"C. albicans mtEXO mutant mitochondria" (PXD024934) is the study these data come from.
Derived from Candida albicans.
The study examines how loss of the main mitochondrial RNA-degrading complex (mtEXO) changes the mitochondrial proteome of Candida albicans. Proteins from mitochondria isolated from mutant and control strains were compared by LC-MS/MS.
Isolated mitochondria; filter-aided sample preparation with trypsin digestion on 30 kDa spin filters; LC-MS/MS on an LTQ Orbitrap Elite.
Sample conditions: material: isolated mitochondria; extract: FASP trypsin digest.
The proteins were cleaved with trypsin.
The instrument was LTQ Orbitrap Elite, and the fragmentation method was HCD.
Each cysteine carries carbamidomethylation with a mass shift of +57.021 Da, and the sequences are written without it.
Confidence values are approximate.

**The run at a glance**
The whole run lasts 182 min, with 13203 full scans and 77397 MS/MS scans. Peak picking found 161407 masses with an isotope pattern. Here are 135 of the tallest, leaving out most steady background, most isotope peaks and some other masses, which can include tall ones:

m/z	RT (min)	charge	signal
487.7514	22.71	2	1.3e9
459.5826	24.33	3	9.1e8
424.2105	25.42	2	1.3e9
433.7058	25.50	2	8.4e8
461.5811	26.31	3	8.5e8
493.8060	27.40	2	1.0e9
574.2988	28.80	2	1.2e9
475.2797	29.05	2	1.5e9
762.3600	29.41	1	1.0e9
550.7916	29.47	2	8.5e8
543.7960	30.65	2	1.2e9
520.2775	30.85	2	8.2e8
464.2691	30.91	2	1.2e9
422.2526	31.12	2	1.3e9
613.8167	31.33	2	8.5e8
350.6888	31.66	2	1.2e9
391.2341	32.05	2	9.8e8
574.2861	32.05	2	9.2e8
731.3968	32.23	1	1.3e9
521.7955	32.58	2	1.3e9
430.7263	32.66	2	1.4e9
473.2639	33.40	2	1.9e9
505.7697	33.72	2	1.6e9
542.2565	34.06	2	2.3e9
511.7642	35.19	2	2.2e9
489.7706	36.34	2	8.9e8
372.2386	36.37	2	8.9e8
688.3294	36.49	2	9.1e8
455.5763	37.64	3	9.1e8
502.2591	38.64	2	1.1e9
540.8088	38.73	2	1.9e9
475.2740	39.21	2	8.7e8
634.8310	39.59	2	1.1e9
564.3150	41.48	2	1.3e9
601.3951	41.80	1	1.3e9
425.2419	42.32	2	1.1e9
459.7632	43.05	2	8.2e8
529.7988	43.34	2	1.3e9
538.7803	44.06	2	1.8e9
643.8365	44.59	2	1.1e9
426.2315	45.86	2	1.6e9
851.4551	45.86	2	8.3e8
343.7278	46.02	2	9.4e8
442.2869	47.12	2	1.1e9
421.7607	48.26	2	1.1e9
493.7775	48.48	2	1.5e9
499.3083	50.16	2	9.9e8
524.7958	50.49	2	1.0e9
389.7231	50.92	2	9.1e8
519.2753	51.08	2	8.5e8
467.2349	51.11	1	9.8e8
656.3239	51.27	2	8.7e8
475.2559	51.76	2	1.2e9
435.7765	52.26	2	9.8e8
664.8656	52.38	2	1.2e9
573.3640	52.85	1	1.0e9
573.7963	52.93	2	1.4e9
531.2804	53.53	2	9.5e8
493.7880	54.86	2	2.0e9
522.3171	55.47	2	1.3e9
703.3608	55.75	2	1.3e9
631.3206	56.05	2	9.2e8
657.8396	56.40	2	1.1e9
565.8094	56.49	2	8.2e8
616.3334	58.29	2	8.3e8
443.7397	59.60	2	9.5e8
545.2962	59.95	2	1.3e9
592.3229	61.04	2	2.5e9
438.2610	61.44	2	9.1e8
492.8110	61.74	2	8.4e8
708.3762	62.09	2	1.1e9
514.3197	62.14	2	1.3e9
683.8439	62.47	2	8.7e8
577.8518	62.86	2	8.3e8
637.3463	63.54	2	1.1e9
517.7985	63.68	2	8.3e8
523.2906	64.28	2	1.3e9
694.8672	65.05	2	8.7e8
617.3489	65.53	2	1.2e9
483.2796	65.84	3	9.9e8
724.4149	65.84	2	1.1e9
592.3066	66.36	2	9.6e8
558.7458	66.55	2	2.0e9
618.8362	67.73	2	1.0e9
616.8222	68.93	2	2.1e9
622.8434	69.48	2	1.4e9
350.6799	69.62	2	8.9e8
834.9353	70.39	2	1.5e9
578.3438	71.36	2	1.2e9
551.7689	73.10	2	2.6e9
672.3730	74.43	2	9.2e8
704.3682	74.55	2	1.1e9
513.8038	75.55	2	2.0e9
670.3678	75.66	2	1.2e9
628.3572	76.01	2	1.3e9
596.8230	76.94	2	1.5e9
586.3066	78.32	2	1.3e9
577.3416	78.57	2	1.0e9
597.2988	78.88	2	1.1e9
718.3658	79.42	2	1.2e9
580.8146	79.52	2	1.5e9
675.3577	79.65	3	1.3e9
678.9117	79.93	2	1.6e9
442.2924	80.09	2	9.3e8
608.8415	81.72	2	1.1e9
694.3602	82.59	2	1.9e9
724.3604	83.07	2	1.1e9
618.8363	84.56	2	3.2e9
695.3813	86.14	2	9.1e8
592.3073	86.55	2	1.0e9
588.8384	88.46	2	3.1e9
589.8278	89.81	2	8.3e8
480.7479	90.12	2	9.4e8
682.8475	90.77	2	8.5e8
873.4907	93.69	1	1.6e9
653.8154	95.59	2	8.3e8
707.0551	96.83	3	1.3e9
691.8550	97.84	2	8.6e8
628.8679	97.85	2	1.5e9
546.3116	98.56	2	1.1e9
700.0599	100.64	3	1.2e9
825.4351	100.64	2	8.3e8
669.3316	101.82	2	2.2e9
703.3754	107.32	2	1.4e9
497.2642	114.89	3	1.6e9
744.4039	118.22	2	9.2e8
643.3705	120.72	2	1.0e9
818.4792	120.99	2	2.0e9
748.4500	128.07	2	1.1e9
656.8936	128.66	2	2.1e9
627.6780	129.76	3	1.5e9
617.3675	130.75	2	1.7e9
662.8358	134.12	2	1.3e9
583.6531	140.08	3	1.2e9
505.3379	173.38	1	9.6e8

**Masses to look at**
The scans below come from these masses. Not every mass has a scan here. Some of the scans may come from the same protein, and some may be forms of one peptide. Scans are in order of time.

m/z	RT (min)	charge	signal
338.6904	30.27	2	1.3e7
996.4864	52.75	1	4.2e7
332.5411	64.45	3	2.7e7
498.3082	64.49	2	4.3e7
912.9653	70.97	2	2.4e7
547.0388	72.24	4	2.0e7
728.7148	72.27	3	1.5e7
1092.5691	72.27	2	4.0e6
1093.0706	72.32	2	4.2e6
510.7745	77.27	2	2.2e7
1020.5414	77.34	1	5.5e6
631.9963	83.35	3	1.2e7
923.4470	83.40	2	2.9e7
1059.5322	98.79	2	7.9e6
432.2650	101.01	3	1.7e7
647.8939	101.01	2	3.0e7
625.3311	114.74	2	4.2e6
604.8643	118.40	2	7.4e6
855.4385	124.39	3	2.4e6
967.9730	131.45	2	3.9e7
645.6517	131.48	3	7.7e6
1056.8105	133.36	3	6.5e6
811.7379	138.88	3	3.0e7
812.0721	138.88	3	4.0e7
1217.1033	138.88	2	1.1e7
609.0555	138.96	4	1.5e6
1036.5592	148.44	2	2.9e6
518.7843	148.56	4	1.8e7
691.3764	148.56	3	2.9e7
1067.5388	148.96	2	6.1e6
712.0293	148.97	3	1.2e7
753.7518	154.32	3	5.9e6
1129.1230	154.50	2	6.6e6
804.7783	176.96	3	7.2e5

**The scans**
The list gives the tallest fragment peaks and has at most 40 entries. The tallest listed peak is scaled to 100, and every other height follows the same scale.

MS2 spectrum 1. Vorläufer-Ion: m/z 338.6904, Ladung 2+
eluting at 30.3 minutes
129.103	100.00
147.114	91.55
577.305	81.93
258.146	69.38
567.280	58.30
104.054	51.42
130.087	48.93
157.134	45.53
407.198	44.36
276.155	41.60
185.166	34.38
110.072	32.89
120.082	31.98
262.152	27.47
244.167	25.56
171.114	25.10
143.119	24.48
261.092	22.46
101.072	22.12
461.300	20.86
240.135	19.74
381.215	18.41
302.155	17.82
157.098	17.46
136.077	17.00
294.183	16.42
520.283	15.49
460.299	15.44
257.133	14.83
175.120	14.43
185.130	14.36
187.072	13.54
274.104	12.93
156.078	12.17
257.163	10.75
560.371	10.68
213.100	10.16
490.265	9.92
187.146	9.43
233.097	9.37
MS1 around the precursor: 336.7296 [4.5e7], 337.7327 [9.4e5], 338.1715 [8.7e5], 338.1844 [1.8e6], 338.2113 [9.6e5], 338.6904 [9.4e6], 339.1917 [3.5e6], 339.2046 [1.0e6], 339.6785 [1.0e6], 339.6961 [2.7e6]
ID: no peptide assigned

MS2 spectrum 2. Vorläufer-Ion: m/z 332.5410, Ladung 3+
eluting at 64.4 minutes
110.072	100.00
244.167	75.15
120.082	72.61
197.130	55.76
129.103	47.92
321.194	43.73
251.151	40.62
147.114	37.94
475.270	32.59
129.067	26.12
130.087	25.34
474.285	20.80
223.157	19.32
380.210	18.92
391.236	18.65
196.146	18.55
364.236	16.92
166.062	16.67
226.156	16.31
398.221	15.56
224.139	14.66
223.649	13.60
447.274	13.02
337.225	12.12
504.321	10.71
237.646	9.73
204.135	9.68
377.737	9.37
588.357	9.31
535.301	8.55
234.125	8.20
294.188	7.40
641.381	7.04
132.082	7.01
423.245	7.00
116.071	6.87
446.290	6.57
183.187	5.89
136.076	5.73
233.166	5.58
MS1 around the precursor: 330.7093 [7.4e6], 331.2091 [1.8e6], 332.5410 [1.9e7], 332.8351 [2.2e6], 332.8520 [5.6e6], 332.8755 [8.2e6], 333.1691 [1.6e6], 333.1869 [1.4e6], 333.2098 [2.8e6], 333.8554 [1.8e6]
ID: QIIHLFPK, 99%
Protein: DNA-directed RNA polymerase (RPO41, A0A1D8PCA4)
Assigned peaks: immonium H at 110.072; immonium F at 120.082; y1-H2O at 129.103; y1-NH3 at 130.087; y1 at 147.114; internal-IH-CO at 223.157; b2-H2O at 224.139; y2-H2O at 226.156; b4-H2O++ at 237.646; y2 at 244.167; internal-IH at 251.151; b5-H2O++ at 294.188; y5++ at 321.194; b3-H2O at 337.225; internal-IIH at 364.236; y6++ at 377.737; y3 at 391.236; internal-HLF at 398.221; b4-H2O at 474.285; b4-NH3 at 475.270; y4 at 504.321; b5-NH3 at 588.357; y5 at 641.381

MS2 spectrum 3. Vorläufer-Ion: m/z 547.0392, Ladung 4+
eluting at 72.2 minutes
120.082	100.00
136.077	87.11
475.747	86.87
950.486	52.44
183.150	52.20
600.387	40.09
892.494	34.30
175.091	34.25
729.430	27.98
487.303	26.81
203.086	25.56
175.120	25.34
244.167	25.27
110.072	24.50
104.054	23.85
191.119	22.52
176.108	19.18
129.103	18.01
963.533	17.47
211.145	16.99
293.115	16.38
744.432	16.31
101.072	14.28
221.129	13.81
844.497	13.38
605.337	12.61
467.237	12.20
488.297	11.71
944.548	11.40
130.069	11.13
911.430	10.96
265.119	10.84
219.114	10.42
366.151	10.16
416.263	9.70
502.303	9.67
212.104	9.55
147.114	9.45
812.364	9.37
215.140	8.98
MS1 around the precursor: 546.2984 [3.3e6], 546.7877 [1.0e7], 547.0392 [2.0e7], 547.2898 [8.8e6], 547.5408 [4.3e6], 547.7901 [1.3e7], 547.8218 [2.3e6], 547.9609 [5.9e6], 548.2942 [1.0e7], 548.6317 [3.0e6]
ID: YKDNYQVLPIPNNHELAR via the M+1 peak, 60%
Protein: DNA-directed RNA polymerase (RPO41, A0A1D8PCA4), if the peptide is right
Assigned peaks: immonium Q at 101.072; immonium H at 110.072; immonium Y at 136.077; y1 at 175.120; y8-NH3++ at 467.237; y8++ at 475.747; b6 at 812.364; b7 at 911.430; y8 at 950.486

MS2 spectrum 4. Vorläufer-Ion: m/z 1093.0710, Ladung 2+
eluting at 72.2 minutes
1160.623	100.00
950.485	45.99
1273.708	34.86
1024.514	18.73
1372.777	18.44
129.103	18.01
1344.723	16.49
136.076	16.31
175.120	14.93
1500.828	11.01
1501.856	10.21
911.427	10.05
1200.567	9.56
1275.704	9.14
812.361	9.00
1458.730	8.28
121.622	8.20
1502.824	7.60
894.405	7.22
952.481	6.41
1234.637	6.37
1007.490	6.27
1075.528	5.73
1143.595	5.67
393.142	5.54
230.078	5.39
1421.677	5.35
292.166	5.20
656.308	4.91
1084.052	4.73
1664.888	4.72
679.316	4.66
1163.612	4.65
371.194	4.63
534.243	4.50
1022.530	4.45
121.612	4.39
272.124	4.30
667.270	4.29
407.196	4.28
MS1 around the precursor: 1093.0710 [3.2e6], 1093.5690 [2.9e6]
ID: YKDNYQVLPIPNNHELAR via the M+1 peak, 90%
Protein: DNA-directed RNA polymerase (RPO41, A0A1D8PCA4)
Assigned peaks: immonium Y at 136.076; y1 at 175.120; internal-DN at 230.078; b2 at 292.166; internal-DNY at 393.142; b3 at 407.196; b5-NH3 at 667.270; b6 at 812.361; b7-NH3 at 894.405; b7 at 911.427; y8 at 950.485; b8-NH3 at 1007.490; b8 at 1024.514; precursor-NH3++ at 1084.052; y10-NH3 at 1143.595; y10 at 1160.623; b10 at 1234.637; y11 at 1273.708; y12 at 1372.777; y13 at 1500.828

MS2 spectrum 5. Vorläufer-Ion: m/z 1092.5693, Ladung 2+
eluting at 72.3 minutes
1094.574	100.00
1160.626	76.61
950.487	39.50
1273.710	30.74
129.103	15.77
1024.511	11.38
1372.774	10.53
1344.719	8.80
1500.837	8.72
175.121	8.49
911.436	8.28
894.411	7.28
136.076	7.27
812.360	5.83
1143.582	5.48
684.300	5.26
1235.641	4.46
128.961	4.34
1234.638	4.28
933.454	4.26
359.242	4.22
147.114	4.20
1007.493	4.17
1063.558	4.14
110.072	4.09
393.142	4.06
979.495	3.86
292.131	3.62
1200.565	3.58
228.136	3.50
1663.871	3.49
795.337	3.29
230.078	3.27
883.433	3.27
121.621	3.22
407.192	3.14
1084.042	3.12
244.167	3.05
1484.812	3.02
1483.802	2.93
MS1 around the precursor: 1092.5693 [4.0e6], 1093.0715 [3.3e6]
ID: YKDNYQVLPIPNNHELAR, 95%
Protein: DNA-directed RNA polymerase (RPO41, A0A1D8PCA4)
Assigned peaks: immonium H at 110.072; immonium Y at 136.076; y1 at 175.121; internal-QV at 228.136; internal-DN at 230.078; internal-YQ at 292.131; y3 at 359.242; internal-DNY at 393.142; b3 at 407.192; b5 at 684.300; b6-NH3 at 795.337; b6 at 812.360; a7 at 883.433; b7-NH3 at 894.411; b7 at 911.436; y8-NH3 at 933.454; y8 at 950.487; b8-NH3 at 1007.493; b8 at 1024.511; y9 at 1063.558; precursor-NH3++ at 1084.042; y10-NH3 at 1143.582; y10 at 1160.626; b10 at 1234.638; b10 iso1 at 1235.641; y11 at 1273.710; y12 at 1372.774; y13-NH3 at 1483.802; y13-NH3 iso1 at 1484.812; y13 at 1500.837; y14 at 1663.871

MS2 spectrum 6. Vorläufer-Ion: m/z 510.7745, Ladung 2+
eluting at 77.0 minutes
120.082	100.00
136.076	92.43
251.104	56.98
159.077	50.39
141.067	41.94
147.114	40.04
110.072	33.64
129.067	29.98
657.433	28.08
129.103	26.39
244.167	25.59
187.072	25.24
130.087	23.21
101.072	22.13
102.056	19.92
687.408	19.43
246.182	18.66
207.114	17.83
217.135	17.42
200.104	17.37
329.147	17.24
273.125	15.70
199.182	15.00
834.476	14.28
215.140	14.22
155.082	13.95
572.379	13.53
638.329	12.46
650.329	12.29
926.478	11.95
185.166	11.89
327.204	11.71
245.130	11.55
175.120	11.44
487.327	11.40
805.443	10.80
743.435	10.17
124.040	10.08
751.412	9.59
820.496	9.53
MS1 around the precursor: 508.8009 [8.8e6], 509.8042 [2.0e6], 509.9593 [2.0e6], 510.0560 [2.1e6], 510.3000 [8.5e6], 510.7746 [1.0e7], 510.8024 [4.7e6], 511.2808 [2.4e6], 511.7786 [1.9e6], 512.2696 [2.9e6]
ID: GEFDVNLVK, 99%
Protein: DNA-directed RNA polymerase (RPO41, A0A1D8PCA4)
Assigned peaks: immonium E at 102.056; immonium F at 120.082; y1-H2O at 129.103; y1-NH3 at 130.087; y1 at 147.114; a2 at 159.077; b2 at 187.072; y2 at 246.182; internal-VNL at 327.204; internal-DVN at 329.147; y5 at 572.379; y6 at 687.408; y7 at 834.476

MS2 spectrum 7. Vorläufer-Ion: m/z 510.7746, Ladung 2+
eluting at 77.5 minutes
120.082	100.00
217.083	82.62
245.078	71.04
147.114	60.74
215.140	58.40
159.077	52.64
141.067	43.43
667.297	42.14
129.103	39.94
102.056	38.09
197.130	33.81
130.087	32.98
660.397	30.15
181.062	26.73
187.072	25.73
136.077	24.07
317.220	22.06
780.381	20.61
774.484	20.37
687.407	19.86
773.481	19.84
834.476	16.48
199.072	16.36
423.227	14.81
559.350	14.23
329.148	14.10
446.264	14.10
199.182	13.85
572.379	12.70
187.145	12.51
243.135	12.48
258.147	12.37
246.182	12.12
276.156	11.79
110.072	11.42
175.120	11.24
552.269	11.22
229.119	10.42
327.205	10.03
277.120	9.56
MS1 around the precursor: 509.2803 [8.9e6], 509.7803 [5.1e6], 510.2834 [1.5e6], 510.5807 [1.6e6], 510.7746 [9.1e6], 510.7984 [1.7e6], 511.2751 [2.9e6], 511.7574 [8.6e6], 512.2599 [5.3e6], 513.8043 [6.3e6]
The same precursor as scan 6. The peaks in common include that scan's b2, y1, y2, y5, y6 and y7.
ID: GEFDVNLVK, 99%
Protein: DNA-directed RNA polymerase (RPO41, A0A1D8PCA4)
Assigned peaks: immonium E at 102.056; immonium F at 120.082; y1-H2O at 129.103; y1-NH3 at 130.087; y1 at 147.114; a2 at 159.077; b2 at 187.072; y2 at 246.182; internal-VNL at 327.205; internal-DVN at 329.148; y5 at 572.379; y6 at 687.407; y7 at 834.476
Probably mixed in: ELIDEFEK/2 at m/z 511.76, with b2 at 243.135; y2 at 276.156; y3 at 423.227; y4 at 552.269; y5 at 667.297; y6 at 780.381

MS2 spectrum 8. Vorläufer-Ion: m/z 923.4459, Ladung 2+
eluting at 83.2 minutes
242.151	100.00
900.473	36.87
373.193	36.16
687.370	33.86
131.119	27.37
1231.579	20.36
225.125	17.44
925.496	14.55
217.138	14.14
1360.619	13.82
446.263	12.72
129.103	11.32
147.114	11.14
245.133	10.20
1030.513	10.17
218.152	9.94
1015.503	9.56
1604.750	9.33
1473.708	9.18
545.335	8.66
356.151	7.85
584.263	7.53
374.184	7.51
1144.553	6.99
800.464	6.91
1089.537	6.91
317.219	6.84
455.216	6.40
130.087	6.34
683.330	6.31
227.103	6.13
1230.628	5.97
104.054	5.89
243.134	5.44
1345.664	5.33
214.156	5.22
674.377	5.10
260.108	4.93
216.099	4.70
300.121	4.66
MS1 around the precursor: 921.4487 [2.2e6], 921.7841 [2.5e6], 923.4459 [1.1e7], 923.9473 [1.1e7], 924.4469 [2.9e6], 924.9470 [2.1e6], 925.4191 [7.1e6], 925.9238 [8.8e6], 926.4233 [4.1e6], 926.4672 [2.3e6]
ID: LQMLESEDPEEVEVAK, 99%
Protein: DNA-directed RNA polymerase (RPO41, A0A1D8PCA4)
Assigned peaks: immonium M at 104.054; y1-H2O at 129.103; y1-NH3 at 130.087; y1 at 147.114; a2 at 214.156; internal-ML-CO at 217.138; y2 at 218.152; b2-NH3 at 225.125; internal-PE at 227.103; b2 at 242.151; internal-LE at 243.134; internal-ML at 245.133; internal-QM at 260.108; y3 at 317.219; b3 at 373.193; y4 at 446.263; internal-PEEV at 455.216; y5 at 545.335; internal-PEEVE at 584.263; y6 at 674.377; internal-PEEVEV at 683.330; y8 at 900.473; y9 at 1015.503; y10 at 1144.553; y11 at 1231.579; y12 at 1360.619; y13 at 1473.708; y14 at 1604.750

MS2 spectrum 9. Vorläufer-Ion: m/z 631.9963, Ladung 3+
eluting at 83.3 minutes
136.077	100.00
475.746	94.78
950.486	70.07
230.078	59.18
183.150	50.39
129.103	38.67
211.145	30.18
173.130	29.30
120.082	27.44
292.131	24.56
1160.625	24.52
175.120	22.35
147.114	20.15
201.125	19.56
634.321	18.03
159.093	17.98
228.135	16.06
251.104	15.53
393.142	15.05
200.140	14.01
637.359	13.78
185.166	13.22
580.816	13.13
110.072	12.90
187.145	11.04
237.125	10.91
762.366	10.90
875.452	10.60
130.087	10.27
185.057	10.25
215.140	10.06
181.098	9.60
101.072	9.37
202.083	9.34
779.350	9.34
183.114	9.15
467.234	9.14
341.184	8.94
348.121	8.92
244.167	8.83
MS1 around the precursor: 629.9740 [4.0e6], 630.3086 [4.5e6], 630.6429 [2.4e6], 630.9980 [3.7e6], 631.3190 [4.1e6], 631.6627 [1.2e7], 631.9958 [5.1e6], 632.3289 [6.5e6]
ID: DNYQVLPIPNNHELAR via the M+1 peak, 90%
Protein: DNA-directed RNA polymerase (RPO41, A0A1D8PCA4)
Assigned peaks: immonium Q at 101.072; immonium H at 110.072; immonium Y at 136.077; y1 at 175.120; internal-LP-CO at 183.150; internal-QV-CO at 200.140; a2 at 202.083; internal-LP at 211.145; internal-QV at 228.135; b2 at 230.078; internal-YQ at 292.131; b3 at 393.142; y8-NH3++ at 467.234; y8++ at 475.746; y10++ at 580.816; y11++ at 637.359; y8 at 950.486; y10 at 1160.625

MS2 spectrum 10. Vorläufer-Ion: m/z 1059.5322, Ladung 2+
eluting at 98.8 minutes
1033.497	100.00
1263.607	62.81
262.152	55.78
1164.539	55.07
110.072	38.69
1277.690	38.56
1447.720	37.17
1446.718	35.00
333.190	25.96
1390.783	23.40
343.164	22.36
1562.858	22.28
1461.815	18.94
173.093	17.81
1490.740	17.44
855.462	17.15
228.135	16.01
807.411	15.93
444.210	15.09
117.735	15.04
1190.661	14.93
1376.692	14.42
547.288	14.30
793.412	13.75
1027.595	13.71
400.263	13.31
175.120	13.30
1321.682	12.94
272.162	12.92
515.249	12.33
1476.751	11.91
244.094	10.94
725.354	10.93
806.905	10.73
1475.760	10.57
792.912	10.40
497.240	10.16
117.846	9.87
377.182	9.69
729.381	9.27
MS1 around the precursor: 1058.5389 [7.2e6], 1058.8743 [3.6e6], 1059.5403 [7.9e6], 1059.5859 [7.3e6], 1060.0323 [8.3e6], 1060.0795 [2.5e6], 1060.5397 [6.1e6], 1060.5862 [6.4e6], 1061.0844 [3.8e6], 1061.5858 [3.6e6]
ID: TAVQDLNIVMPSNTSAVDSR, 99%
Protein: DNA-directed RNA polymerase (RPO41, A0A1D8PCA4)
Assigned peaks: b2 at 173.093; y1 at 175.120; internal-VQ at 228.135; internal-QD at 244.094; y2 at 262.152; b3 at 272.162; internal-VQD at 343.164; y3 at 377.182; b5-H2O at 497.240; b5 at 515.249; y5 at 547.288; b7-NH3 at 725.354; y15-H2O++ at 793.412; b8 at 855.462; y10 at 1033.497; y11 at 1164.539; y12 at 1263.607; y13 at 1376.692; y14 at 1490.740

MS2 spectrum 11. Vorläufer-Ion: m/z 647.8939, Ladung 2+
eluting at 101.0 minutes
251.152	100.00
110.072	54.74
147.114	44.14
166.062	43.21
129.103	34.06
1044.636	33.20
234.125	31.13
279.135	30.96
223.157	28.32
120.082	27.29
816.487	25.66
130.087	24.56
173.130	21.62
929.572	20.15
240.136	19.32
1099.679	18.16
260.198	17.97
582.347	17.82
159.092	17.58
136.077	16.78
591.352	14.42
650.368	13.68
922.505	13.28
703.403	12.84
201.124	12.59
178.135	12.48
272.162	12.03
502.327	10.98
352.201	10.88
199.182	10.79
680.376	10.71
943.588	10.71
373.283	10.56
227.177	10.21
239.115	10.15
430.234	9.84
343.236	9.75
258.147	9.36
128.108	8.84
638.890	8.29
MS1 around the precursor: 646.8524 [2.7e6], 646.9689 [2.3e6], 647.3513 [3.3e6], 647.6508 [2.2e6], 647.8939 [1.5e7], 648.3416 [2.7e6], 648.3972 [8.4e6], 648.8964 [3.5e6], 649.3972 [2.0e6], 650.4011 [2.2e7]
ID: LHTTNLIELLK, 99%
Protein: DNA-directed RNA polymerase (RPO41, A0A1D8PCA4)
Assigned peaks: immonium H at 110.072; y1-H2O at 129.103; y1-NH3 at 130.087; y1 at 147.114; internal-LI-CO at 199.182; a2 at 223.157; internal-LI at 227.177; internal-HT at 239.115; b2 at 251.152; y2 at 260.198; b3 at 352.201; y3 at 373.283; internal-TTNL at 430.234; y4 at 502.327; y10-H2O++ at 582.347; y10++ at 591.352; precursor-H2O++ at 638.890; b6 at 680.376; b8 at 922.505; y8 at 943.588; y9 at 1044.636

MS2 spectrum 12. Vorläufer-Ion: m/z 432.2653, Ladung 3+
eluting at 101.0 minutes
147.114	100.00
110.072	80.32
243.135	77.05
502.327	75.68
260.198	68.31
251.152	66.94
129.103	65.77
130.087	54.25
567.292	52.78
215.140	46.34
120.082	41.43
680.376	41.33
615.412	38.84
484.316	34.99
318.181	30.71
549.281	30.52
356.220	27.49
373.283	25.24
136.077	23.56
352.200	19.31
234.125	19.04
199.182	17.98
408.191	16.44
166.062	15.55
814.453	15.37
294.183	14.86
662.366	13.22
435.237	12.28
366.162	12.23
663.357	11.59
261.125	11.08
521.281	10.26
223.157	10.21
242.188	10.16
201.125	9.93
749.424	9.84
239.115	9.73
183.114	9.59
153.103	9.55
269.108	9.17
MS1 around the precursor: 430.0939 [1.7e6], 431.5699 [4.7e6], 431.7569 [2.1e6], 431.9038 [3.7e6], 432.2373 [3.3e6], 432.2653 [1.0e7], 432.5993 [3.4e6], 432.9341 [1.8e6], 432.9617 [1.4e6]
The same neutral mass as scan 11, at another charge and at about the same time. Recurring here: that scan's b2, b3, b6, y1, y2, y3 and y4.
ID: LHTTNLIELLK, 99%
Protein: DNA-directed RNA polymerase (RPO41, A0A1D8PCA4)
Assigned peaks: immonium H at 110.072; y1-H2O at 129.103; y1-NH3 at 130.087; y1 at 147.114; internal-IE-CO at 215.140; a2 at 223.157; internal-HT at 239.115; y2-H2O at 242.188; internal-IE at 243.135; b2 at 251.152; y2 at 260.198; b3 at 352.200; internal-LIE at 356.220; y3 at 373.283; b4-H2O at 435.237; y4-H2O at 484.316; y4 at 502.327; b5-H2O at 549.281; b5 at 567.292; y5 at 615.412; b6-H2O at 662.366; b6 at 680.376

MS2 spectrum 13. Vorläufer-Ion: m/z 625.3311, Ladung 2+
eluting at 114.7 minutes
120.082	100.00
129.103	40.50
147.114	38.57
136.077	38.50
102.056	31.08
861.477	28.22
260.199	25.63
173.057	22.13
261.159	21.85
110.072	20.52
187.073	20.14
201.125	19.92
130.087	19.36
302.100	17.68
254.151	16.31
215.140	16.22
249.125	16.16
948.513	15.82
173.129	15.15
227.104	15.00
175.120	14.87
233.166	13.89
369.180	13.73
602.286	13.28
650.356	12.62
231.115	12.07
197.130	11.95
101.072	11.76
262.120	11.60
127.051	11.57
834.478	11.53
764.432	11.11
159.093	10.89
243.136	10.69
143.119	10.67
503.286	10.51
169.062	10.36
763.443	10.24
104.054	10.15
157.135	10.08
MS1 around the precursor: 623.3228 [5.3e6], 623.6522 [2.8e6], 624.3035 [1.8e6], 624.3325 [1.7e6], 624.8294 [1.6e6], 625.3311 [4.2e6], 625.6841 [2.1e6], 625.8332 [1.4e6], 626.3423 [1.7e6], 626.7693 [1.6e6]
ID: GDELAIFLQDK via the M+1 peak, 99%
Protein: DNA-directed RNA polymerase (RPO41, A0A1D8PCA4)
Assigned peaks: immonium Q at 101.072; immonium E at 102.056; immonium F at 120.082; y1-H2O at 129.103; y1-NH3 at 130.087; y1 at 147.114; b2 at 173.057; b3 at 302.100; y4 at 503.286; y5 at 650.356; y6 at 763.443; y7 at 834.478

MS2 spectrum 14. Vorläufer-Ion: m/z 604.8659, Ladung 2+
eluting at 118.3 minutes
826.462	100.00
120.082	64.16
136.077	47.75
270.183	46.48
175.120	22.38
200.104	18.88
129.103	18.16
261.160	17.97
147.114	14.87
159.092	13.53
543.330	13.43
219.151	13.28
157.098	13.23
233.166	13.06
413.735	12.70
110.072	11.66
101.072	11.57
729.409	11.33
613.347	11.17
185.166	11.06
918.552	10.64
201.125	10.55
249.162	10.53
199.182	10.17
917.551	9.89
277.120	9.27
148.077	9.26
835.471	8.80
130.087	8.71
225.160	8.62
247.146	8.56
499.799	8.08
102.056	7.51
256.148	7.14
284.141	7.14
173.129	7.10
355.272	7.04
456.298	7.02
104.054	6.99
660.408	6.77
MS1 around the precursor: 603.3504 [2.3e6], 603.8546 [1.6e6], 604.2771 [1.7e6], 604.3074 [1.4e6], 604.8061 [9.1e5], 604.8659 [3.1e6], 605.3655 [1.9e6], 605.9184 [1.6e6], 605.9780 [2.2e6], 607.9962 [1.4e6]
ID: VGIIPWSPLAR, 50%; or VGIIPWSPIAR, 50%
Mass alone cannot separate the I and L versions.
Protein: Ifd3p (IFD3, Q5A923)
Assigned peaks for the leading candidate: a2 at 129.103; b2 at 157.098; immonium W at 159.092; y1 at 175.120; b3 at 270.183; y7++ at 413.735; y4 at 456.298; y5 at 543.330; y6 at 729.409; y7 at 826.462

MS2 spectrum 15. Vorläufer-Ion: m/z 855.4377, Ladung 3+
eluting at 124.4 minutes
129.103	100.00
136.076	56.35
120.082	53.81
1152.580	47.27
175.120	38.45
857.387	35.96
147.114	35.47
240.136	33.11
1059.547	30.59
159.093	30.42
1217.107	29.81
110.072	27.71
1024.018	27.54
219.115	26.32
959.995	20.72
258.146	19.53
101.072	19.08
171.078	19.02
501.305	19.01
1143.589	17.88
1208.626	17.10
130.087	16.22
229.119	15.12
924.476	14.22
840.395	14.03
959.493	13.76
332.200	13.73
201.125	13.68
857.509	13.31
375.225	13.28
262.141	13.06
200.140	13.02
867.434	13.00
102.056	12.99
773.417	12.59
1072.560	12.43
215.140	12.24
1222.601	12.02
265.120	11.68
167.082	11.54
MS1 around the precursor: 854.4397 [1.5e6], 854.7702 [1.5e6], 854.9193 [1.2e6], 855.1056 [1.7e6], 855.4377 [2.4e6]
ID: KEWAEALNRPVQIADELYMER via the M+3 peak, 90%
Protein: DNA-directed RNA polymerase (RPO41, A0A1D8PCA4)
Assigned peaks: immonium Q at 101.072; immonium E at 102.056; immonium Y at 136.076; immonium W at 159.093; y1 at 175.120; b2-H2O at 240.136; b2 at 258.146; y6 at 840.395; y14++ at 867.434; y16++ at 959.493; y16++ iso1 at 959.995; y17++ at 1024.018; y18++ at 1059.547; y19-H2O++ at 1143.589; y19++ at 1152.580; y20++ at 1217.107

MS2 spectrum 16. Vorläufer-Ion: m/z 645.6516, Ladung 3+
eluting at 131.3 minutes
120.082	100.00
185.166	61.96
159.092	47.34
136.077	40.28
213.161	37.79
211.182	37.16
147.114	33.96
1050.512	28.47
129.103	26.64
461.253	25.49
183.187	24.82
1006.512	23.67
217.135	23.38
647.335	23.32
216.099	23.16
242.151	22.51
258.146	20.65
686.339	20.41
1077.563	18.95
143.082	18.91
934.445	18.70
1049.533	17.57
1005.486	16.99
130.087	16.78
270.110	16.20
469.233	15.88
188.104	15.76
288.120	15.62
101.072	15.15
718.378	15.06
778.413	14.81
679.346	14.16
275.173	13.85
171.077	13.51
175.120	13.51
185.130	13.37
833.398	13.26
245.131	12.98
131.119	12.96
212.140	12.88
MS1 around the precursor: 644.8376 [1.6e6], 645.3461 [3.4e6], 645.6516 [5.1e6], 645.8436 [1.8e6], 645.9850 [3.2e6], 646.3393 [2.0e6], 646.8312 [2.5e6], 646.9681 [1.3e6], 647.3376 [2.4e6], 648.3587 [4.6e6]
ID: VLESAADPFATDAWWQK, 99%
Protein: DNA-directed RNA polymerase (RPO41, A0A1D8PCA4)
Assigned peaks: immonium Q at 101.072; immonium F at 120.082; y1-H2O at 129.103; y1-NH3 at 130.087; internal-AA at 143.082; y1 at 147.114; immonium W at 159.092; a2 at 185.166; b2 at 213.161; internal-PF-CO at 217.135; internal-PF at 245.131; y2-NH3 at 258.146; internal-ESA-H2O at 270.110; y2 at 275.173; internal-ESA at 288.120; y3 at 461.253; y4 at 647.335; b7 at 686.339; y5 at 718.378; y6 at 833.398; y7 at 934.445; y8 at 1005.486

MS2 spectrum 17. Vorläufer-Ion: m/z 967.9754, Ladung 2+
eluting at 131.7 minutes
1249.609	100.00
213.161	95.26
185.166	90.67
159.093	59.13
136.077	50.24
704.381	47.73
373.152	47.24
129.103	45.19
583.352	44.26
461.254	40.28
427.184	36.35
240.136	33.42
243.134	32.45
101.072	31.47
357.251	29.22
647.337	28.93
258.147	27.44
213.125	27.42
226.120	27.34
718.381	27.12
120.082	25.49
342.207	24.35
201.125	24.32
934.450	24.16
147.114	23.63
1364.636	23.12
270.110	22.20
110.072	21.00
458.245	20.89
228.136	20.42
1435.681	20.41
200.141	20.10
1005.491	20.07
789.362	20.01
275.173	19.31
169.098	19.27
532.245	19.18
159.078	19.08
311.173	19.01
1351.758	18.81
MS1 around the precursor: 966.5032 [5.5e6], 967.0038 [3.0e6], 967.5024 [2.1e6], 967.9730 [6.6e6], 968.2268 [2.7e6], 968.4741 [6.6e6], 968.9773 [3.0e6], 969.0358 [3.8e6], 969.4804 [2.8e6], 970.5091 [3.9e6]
The same neutral mass as scan 16, in a different charge state and at about the same time. Shared peaks include that scan's b2, y1, y2, y3, y4, y5, y7 and y8.
ID: VLESAADPFATDAWWQK, 99%
Protein: DNA-directed RNA polymerase (RPO41, A0A1D8PCA4)
Assigned peaks: immonium Q at 101.072; immonium F at 120.082; y1-H2O at 129.103; y1 at 147.114; internal-SA at 159.078; immonium W at 159.093; a2 at 185.166; b2 at 213.161; internal-LE at 243.134; y2-NH3 at 258.147; y2 at 275.173; b3 at 342.207; internal-DAW at 373.152; y3 at 461.254; internal-PFATD at 532.245; y4 at 647.337; y5 at 718.381; y7 at 934.450; y8 at 1005.491; y10 at 1249.609; y11 at 1364.636; y12 at 1435.681

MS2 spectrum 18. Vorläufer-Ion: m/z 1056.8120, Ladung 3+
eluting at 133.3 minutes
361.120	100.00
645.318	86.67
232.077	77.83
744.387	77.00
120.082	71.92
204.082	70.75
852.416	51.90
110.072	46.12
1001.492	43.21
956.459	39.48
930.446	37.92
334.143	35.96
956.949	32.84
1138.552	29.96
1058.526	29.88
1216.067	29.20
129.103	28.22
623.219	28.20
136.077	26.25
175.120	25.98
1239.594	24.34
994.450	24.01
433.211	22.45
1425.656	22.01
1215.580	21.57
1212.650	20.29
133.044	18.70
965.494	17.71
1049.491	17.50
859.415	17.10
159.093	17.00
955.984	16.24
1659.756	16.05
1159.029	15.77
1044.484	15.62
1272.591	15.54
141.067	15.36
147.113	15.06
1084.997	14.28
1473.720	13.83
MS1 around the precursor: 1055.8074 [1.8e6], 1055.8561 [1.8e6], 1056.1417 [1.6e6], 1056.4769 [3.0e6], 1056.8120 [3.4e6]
ID: CAEFDLNFASVHDSFWTHAADVPQMNR via the M+3 peak, 85%; or CAEFDLN(+0.98)FASVHDSFWTHAADVPQMNR via the M+2 peak, 15%
Either deamidation, or the instrument picked a heavier isotope.
Protein: DNA-directed RNA polymerase (RPO41, A0A1D8PCA4)
Assigned peaks for the leading candidate: immonium H at 110.072; immonium F at 120.082; a1 at 133.044; immonium W at 159.093; y1 at 175.120; a2 at 204.082; b2 at 232.077; b3 at 361.120; b5 at 623.219; y5 at 645.318; y6 at 744.387; y7 at 859.415; y8 at 930.446; y9 at 1001.492; y18++ at 1049.491; y19++ at 1084.997; y10 at 1138.552; y11 at 1239.594

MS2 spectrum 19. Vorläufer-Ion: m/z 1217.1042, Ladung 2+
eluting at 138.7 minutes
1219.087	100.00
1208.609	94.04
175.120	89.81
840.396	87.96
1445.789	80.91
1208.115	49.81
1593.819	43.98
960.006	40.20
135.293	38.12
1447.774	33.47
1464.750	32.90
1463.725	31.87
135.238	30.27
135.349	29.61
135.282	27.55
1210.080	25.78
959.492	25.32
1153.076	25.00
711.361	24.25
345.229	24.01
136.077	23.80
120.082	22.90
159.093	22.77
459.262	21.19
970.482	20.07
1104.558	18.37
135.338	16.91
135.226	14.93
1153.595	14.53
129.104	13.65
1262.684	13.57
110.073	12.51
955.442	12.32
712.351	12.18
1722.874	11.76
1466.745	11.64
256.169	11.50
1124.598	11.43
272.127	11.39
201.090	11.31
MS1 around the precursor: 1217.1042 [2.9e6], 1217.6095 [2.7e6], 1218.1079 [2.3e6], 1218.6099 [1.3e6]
ID: EWAEALNRPVQIADELYMER, 90%
Protein: DNA-directed RNA polymerase (RPO41, A0A1D8PCA4)
Assigned peaks: immonium Y at 136.077; immonium W at 159.093; y1 at 175.120; internal-AEA at 272.127; y5 at 711.361; y6 at 840.396; y7 at 955.442; y16++ at 959.492; b8 at 970.482; precursor-H2O++ at 1208.115; precursor-NH3++ at 1208.609; y12 at 1463.725; b14 at 1593.819; b15 at 1722.874

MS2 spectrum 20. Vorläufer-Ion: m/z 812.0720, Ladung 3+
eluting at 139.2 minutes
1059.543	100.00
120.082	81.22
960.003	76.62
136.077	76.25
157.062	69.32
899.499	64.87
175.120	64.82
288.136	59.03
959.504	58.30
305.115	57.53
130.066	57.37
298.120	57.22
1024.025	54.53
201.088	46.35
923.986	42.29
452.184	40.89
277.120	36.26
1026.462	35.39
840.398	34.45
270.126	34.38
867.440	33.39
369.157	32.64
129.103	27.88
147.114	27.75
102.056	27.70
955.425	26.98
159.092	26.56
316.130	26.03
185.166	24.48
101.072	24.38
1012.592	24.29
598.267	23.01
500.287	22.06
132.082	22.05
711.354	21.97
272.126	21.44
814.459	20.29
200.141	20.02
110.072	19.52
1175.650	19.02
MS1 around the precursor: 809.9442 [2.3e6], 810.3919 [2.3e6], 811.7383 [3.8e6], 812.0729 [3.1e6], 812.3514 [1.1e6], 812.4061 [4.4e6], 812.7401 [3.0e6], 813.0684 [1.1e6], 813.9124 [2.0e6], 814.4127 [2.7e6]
ID: EWAEALNRPVQIADELYMER via the M+1 peak, 99%
Protein: DNA-directed RNA polymerase (RPO41, A0A1D8PCA4)
Assigned peaks: immonium Q at 101.072; a1 at 102.056; immonium Y at 136.077; immonium W at 159.092; y1 at 175.120; internal-AE at 201.088; internal-AEA at 272.126; a2 at 288.136; b2-H2O at 298.120; b2 at 316.130; b3-H2O at 369.157; y4 at 598.267; y5 at 711.354; y6 at 840.398; y14++ at 867.440; y15++ at 923.986; y7 at 955.425; y16++ at 959.504; y16++ iso1 at 960.003; y17++ at 1024.025; y8 at 1026.462; y18++ at 1059.543

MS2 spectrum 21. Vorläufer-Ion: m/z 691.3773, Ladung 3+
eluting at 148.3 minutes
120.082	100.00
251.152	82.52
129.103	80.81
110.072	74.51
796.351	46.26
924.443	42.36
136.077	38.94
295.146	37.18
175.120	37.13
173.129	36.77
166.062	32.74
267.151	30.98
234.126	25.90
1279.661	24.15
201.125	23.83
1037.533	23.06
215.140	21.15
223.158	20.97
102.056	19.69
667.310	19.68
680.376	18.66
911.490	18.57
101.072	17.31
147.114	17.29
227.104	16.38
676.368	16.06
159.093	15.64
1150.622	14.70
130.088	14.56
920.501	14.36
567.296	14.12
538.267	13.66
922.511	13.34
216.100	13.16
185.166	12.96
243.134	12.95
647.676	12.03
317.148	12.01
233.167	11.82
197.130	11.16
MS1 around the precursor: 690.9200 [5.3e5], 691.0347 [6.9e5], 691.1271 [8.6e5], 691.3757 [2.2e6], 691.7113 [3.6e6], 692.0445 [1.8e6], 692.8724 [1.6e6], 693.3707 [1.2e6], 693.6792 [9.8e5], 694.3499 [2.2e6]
Compared with scan 12, the neutral mass is about 777.34 Da heavier. Shared peaks include that scan's b2, b5 and b6. Shifted by that mass: scan 12's y1 to 924.443 (y7 here), y2 to 1037.533 (y8 here), y3 to 1150.622 (y9 here), y4 to 1279.661 (y10 here).
ID: LHTTNLIELLKEEFSER, 99%
Protein: DNA-directed RNA polymerase (RPO41, A0A1D8PCA4)
Assigned peaks: immonium E at 102.056; immonium H at 110.072; immonium F at 120.082; y1 at 175.120; internal-IE-CO at 215.140; internal-TN at 216.100; a2 at 223.158; internal-IE at 243.134; b2 at 251.152; internal-TTN at 317.148; y4 at 538.267; b5 at 567.296; y5 at 667.310; b6 at 680.376; y6 at 796.351; y15++ at 911.490; b8 at 922.511; y7 at 924.443; y8 at 1037.533; y9 at 1150.622; y10 at 1279.661

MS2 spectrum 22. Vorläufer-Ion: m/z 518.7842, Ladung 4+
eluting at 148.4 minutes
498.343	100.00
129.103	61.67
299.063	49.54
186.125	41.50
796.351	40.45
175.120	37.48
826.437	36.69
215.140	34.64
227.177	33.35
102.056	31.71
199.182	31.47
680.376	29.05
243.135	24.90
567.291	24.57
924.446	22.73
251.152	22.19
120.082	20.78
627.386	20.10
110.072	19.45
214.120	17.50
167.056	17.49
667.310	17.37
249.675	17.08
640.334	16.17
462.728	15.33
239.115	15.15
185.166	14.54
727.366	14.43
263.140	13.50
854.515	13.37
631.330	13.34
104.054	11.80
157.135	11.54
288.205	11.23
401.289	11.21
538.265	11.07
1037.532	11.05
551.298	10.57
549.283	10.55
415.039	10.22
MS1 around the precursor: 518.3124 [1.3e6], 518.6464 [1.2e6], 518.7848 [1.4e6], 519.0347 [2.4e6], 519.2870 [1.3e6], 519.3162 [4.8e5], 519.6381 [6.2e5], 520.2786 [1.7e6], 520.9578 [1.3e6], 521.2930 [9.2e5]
Same neutral mass as scan 21, in a different charge state and at about the same time. Recurring here: that scan's b5, b6, y1, y4, y5, y6, y7 and y8.
ID: LHTTNLIELLKEEFSER, 99%
Protein: DNA-directed RNA polymerase (RPO41, A0A1D8PCA4)
Assigned peaks: immonium E at 102.056; immonium H at 110.072; immonium F at 120.082; y1 at 175.120; b2 at 251.152; y7++ at 462.728; y4 at 538.265; b5-H2O at 549.283; b5 at 567.291; y10-H2O++ at 631.330; y10++ at 640.334; y5 at 667.310; b6 at 680.376; y6 at 796.351; y7 at 924.446; y8 at 1037.532
Probably mixed in: ILIVEMGGLEPLIR/3 at m/z 518.31, with b2 at 227.177; y2 at 288.205; y3 at 401.289; y4 at 498.343; y5 at 627.386; y8 at 854.515

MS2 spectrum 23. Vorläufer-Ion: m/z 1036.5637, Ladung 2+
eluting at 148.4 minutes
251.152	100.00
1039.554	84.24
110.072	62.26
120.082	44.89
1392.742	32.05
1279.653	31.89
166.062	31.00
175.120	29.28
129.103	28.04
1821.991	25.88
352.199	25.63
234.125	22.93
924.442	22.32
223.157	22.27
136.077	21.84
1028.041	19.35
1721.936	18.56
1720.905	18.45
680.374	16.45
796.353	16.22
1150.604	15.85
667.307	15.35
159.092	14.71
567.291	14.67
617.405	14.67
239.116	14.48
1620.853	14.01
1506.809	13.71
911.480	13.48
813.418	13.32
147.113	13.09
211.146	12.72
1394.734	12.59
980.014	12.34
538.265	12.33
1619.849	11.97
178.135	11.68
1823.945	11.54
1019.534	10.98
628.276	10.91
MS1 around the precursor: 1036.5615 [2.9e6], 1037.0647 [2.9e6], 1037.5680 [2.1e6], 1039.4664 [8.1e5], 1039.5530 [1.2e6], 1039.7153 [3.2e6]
The same neutral mass as scan 21, in a different charge state and at about the same time. Recurring here: that scan's y1, y4, y5, y6, y7, y9, y10 and y15++.
ID: LHTTNLIELLKEEFSER, 99%
Protein: DNA-directed RNA polymerase (RPO41, A0A1D8PCA4)
Assigned peaks: immonium H at 110.072; immonium F at 120.082; y1 at 175.120; a2 at 223.157; internal-HT at 239.116; b2 at 251.152; b3 at 352.199; y4 at 538.265; b5 at 567.291; y5 at 667.307; b6 at 680.374; y6 at 796.353; y15++ at 911.480; y7 at 924.442; y16++ at 980.014; y8-H2O at 1019.534; precursor-NH3++ at 1028.041; y9 at 1150.604; y10 at 1279.653; y11 at 1392.742; y13 at 1619.849; y13 iso1 at 1620.853; y14 at 1720.905; y15 at 1821.991

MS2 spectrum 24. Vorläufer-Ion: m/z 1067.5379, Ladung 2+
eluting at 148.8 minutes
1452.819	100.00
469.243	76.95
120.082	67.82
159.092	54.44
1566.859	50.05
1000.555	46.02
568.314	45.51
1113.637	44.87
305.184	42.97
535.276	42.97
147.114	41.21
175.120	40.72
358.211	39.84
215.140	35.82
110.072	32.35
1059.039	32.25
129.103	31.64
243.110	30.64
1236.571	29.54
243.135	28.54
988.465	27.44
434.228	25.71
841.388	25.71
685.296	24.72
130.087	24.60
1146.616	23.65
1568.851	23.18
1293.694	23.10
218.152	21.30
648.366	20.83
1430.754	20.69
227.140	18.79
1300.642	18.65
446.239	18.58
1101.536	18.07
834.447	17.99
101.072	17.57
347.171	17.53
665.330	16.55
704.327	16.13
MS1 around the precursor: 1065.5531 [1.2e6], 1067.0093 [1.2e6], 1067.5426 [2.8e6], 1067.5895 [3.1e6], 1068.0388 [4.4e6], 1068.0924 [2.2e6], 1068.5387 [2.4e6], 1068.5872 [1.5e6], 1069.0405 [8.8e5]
ID: ELFENAHFIQAWLTESAK, 99%
Protein: DNA-directed RNA polymerase (RPO41, A0A1D8PCA4)
Assigned peaks: immonium Q at 101.072; immonium H at 110.072; immonium F at 120.082; y1-H2O at 129.103; y1-NH3 at 130.087; y1 at 147.114; immonium W at 159.092; a2 at 215.140; y2 at 218.152; b2 at 243.135; y3 at 305.184; y4 at 434.228; y5 at 535.276; y6 at 648.366; b6 at 704.327; y7 at 834.447; b7 at 841.388; b8 at 988.465; precursor-NH3++ at 1059.039; b9 at 1101.536; y10 at 1146.616; y11 at 1293.694; b11 at 1300.642; y12 at 1430.754

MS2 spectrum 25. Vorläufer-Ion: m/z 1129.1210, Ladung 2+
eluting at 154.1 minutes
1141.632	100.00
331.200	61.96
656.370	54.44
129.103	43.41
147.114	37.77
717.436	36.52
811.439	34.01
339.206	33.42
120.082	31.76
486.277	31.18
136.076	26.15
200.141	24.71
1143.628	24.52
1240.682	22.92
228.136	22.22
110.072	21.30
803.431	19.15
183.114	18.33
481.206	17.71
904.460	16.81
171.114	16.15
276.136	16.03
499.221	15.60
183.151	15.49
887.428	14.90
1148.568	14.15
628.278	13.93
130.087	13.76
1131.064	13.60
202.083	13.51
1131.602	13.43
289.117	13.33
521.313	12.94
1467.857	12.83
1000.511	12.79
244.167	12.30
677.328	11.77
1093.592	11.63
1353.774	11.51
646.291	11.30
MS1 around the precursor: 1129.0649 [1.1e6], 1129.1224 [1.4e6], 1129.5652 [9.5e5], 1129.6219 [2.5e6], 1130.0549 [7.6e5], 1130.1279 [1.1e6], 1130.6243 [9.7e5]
ID: QVSNSFQILVPIQFPEVPSK, 90%
Protein: DNA-directed RNA polymerase (RPO41, A0A1D8PCA4)
Assigned peaks: immonium F at 120.082; y1-H2O at 129.103; y1-NH3 at 130.087; y1 at 147.114; a2 at 200.141; internal-SN at 202.083; b2 at 228.136; internal-FQ at 276.136; internal-SNS at 289.117; y3 at 331.200; internal-PIQ at 339.206; internal-PIQF at 486.277; b5-NH3 at 499.221; b6-NH3 at 646.291; y6 at 656.370; y7 at 803.431; b8-NH3 at 887.428; b8 at 904.460; b9-NH3 at 1000.511; y10 at 1141.632; y12 at 1353.774

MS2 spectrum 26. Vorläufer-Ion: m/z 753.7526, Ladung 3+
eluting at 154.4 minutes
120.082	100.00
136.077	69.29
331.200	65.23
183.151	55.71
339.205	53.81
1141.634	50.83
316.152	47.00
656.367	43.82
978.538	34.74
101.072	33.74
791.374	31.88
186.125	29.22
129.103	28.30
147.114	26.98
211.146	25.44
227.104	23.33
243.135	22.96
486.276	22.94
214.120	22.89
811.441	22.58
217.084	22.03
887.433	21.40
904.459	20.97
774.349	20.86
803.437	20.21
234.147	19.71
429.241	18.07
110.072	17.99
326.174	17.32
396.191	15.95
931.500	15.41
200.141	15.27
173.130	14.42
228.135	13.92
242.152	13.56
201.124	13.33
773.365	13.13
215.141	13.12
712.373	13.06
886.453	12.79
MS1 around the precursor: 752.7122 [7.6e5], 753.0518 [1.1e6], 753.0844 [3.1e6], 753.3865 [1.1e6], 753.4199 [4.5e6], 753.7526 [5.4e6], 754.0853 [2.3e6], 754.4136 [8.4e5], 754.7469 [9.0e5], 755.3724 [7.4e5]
ID: QVSNSFQILVPIQFPEVPSK via the M+2 peak, 99%
Protein: DNA-directed RNA polymerase (RPO41, A0A1D8PCA4)
Assigned peaks: a1 at 101.072; immonium F at 120.082; y1-H2O at 129.103; y1 at 147.114; internal-PI-CO at 183.151; a2 at 200.141; internal-PI at 211.146; internal-PE at 227.104; b2 at 228.135; y2 at 234.147; internal-QI at 242.152; internal-PEV at 326.174; y3 at 331.200; internal-PIQ at 339.205; internal-PIQF at 486.276; y6 at 656.367; internal-PIQFPE at 712.373; b7-H2O at 773.365; b7-NH3 at 774.349; b7 at 791.374; y7 at 803.437; b8-H2O at 886.453; b8-NH3 at 887.433; b8 at 904.459; y8 at 931.500; y10 at 1141.634

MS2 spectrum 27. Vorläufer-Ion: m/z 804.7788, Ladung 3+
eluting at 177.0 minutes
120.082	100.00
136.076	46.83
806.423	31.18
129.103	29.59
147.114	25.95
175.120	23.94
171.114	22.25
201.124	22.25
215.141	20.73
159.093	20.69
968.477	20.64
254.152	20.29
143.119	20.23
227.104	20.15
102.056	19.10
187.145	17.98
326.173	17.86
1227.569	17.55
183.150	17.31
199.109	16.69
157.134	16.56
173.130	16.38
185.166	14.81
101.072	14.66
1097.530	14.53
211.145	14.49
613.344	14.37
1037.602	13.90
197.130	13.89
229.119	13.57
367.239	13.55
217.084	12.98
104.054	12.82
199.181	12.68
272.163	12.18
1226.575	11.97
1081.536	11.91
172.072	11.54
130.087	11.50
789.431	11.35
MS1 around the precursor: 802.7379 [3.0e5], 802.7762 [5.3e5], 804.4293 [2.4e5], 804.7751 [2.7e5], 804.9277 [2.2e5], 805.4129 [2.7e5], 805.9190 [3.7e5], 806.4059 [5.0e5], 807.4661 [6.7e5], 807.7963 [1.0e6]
ID: unknown

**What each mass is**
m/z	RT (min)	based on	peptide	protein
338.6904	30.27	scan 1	unlabelled	-
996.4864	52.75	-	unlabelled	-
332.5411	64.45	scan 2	QIIHLFPK	RPO41
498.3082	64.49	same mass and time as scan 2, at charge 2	QIIHLFPK	RPO41
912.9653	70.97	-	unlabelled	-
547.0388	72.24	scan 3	YKDNYQVLPIPNNHELAR via the M+1 peak (uncertain)	RPO41, if the peptide is right
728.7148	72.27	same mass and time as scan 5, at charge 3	YKDNYQVLPIPNNHELAR	RPO41
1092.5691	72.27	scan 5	YKDNYQVLPIPNNHELAR	RPO41
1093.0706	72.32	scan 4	YKDNYQVLPIPNNHELAR via the M+1 peak	RPO41
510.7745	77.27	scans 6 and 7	GEFDVNLVK	RPO41
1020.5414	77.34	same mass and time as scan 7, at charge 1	GEFDVNLVK	RPO41
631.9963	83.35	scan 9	DNYQVLPIPNNHELAR via the M+1 peak	RPO41
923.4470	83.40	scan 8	LQMLESEDPEEVEVAK	RPO41
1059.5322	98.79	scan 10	TAVQDLNIVMPSNTSAVDSR	RPO41
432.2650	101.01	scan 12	LHTTNLIELLK	RPO41
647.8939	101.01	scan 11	LHTTNLIELLK	RPO41
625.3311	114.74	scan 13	GDELAIFLQDK via the M+1 peak	RPO41
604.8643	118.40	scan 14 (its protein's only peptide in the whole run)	VGIIPWSPLAR (I or L uncertain)	IFD3 (rests on one peptide)
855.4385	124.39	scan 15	KEWAEALNRPVQIADELYMER via the M+3 peak	RPO41
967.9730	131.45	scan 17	VLESAADPFATDAWWQK	RPO41
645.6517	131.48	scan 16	VLESAADPFATDAWWQK	RPO41
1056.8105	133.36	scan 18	CAEFDLNFASVHDSFWTHAADVPQMNR via the M+3 peak	RPO41
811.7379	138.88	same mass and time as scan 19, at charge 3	EWAEALNRPVQIADELYMER	RPO41
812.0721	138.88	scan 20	EWAEALNRPVQIADELYMER via the M+1 peak	RPO41
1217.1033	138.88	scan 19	EWAEALNRPVQIADELYMER	RPO41
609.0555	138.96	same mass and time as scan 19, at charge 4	EWAEALNRPVQIADELYMER	RPO41
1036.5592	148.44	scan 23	LHTTNLIELLKEEFSER	RPO41
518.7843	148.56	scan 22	LHTTNLIELLKEEFSER	RPO41
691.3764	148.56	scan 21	LHTTNLIELLKEEFSER	RPO41
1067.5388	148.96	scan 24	ELFENAHFIQAWLTESAK	RPO41
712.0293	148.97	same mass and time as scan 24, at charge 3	ELFENAHFIQAWLTESAK	RPO41
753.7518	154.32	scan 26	QVSNSFQILVPIQFPEVPSK via the M+2 peak	RPO41
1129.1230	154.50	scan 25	QVSNSFQILVPIQFPEVPSK	RPO41
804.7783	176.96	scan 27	unlabelled	-

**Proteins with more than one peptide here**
- Scans 2, 4, 5, 6, 7, 8, 9, 10, 11, 12, 13, 15, 16, 17, 18, 19, 20, 21, 22, 23, 24, 25 and 26: 15 peptides of DNA-directed RNA polymerase (RPO41, A0A1D8PCA4). These scans cover residues 850-866, 953-963, 992-999, 1020-1037, 1085-1104, 1130-1156, 1165-1199, 1206-1226, 1229-1244 and 1265-1293 of its 1300 residues. Scan 3 may belong here too.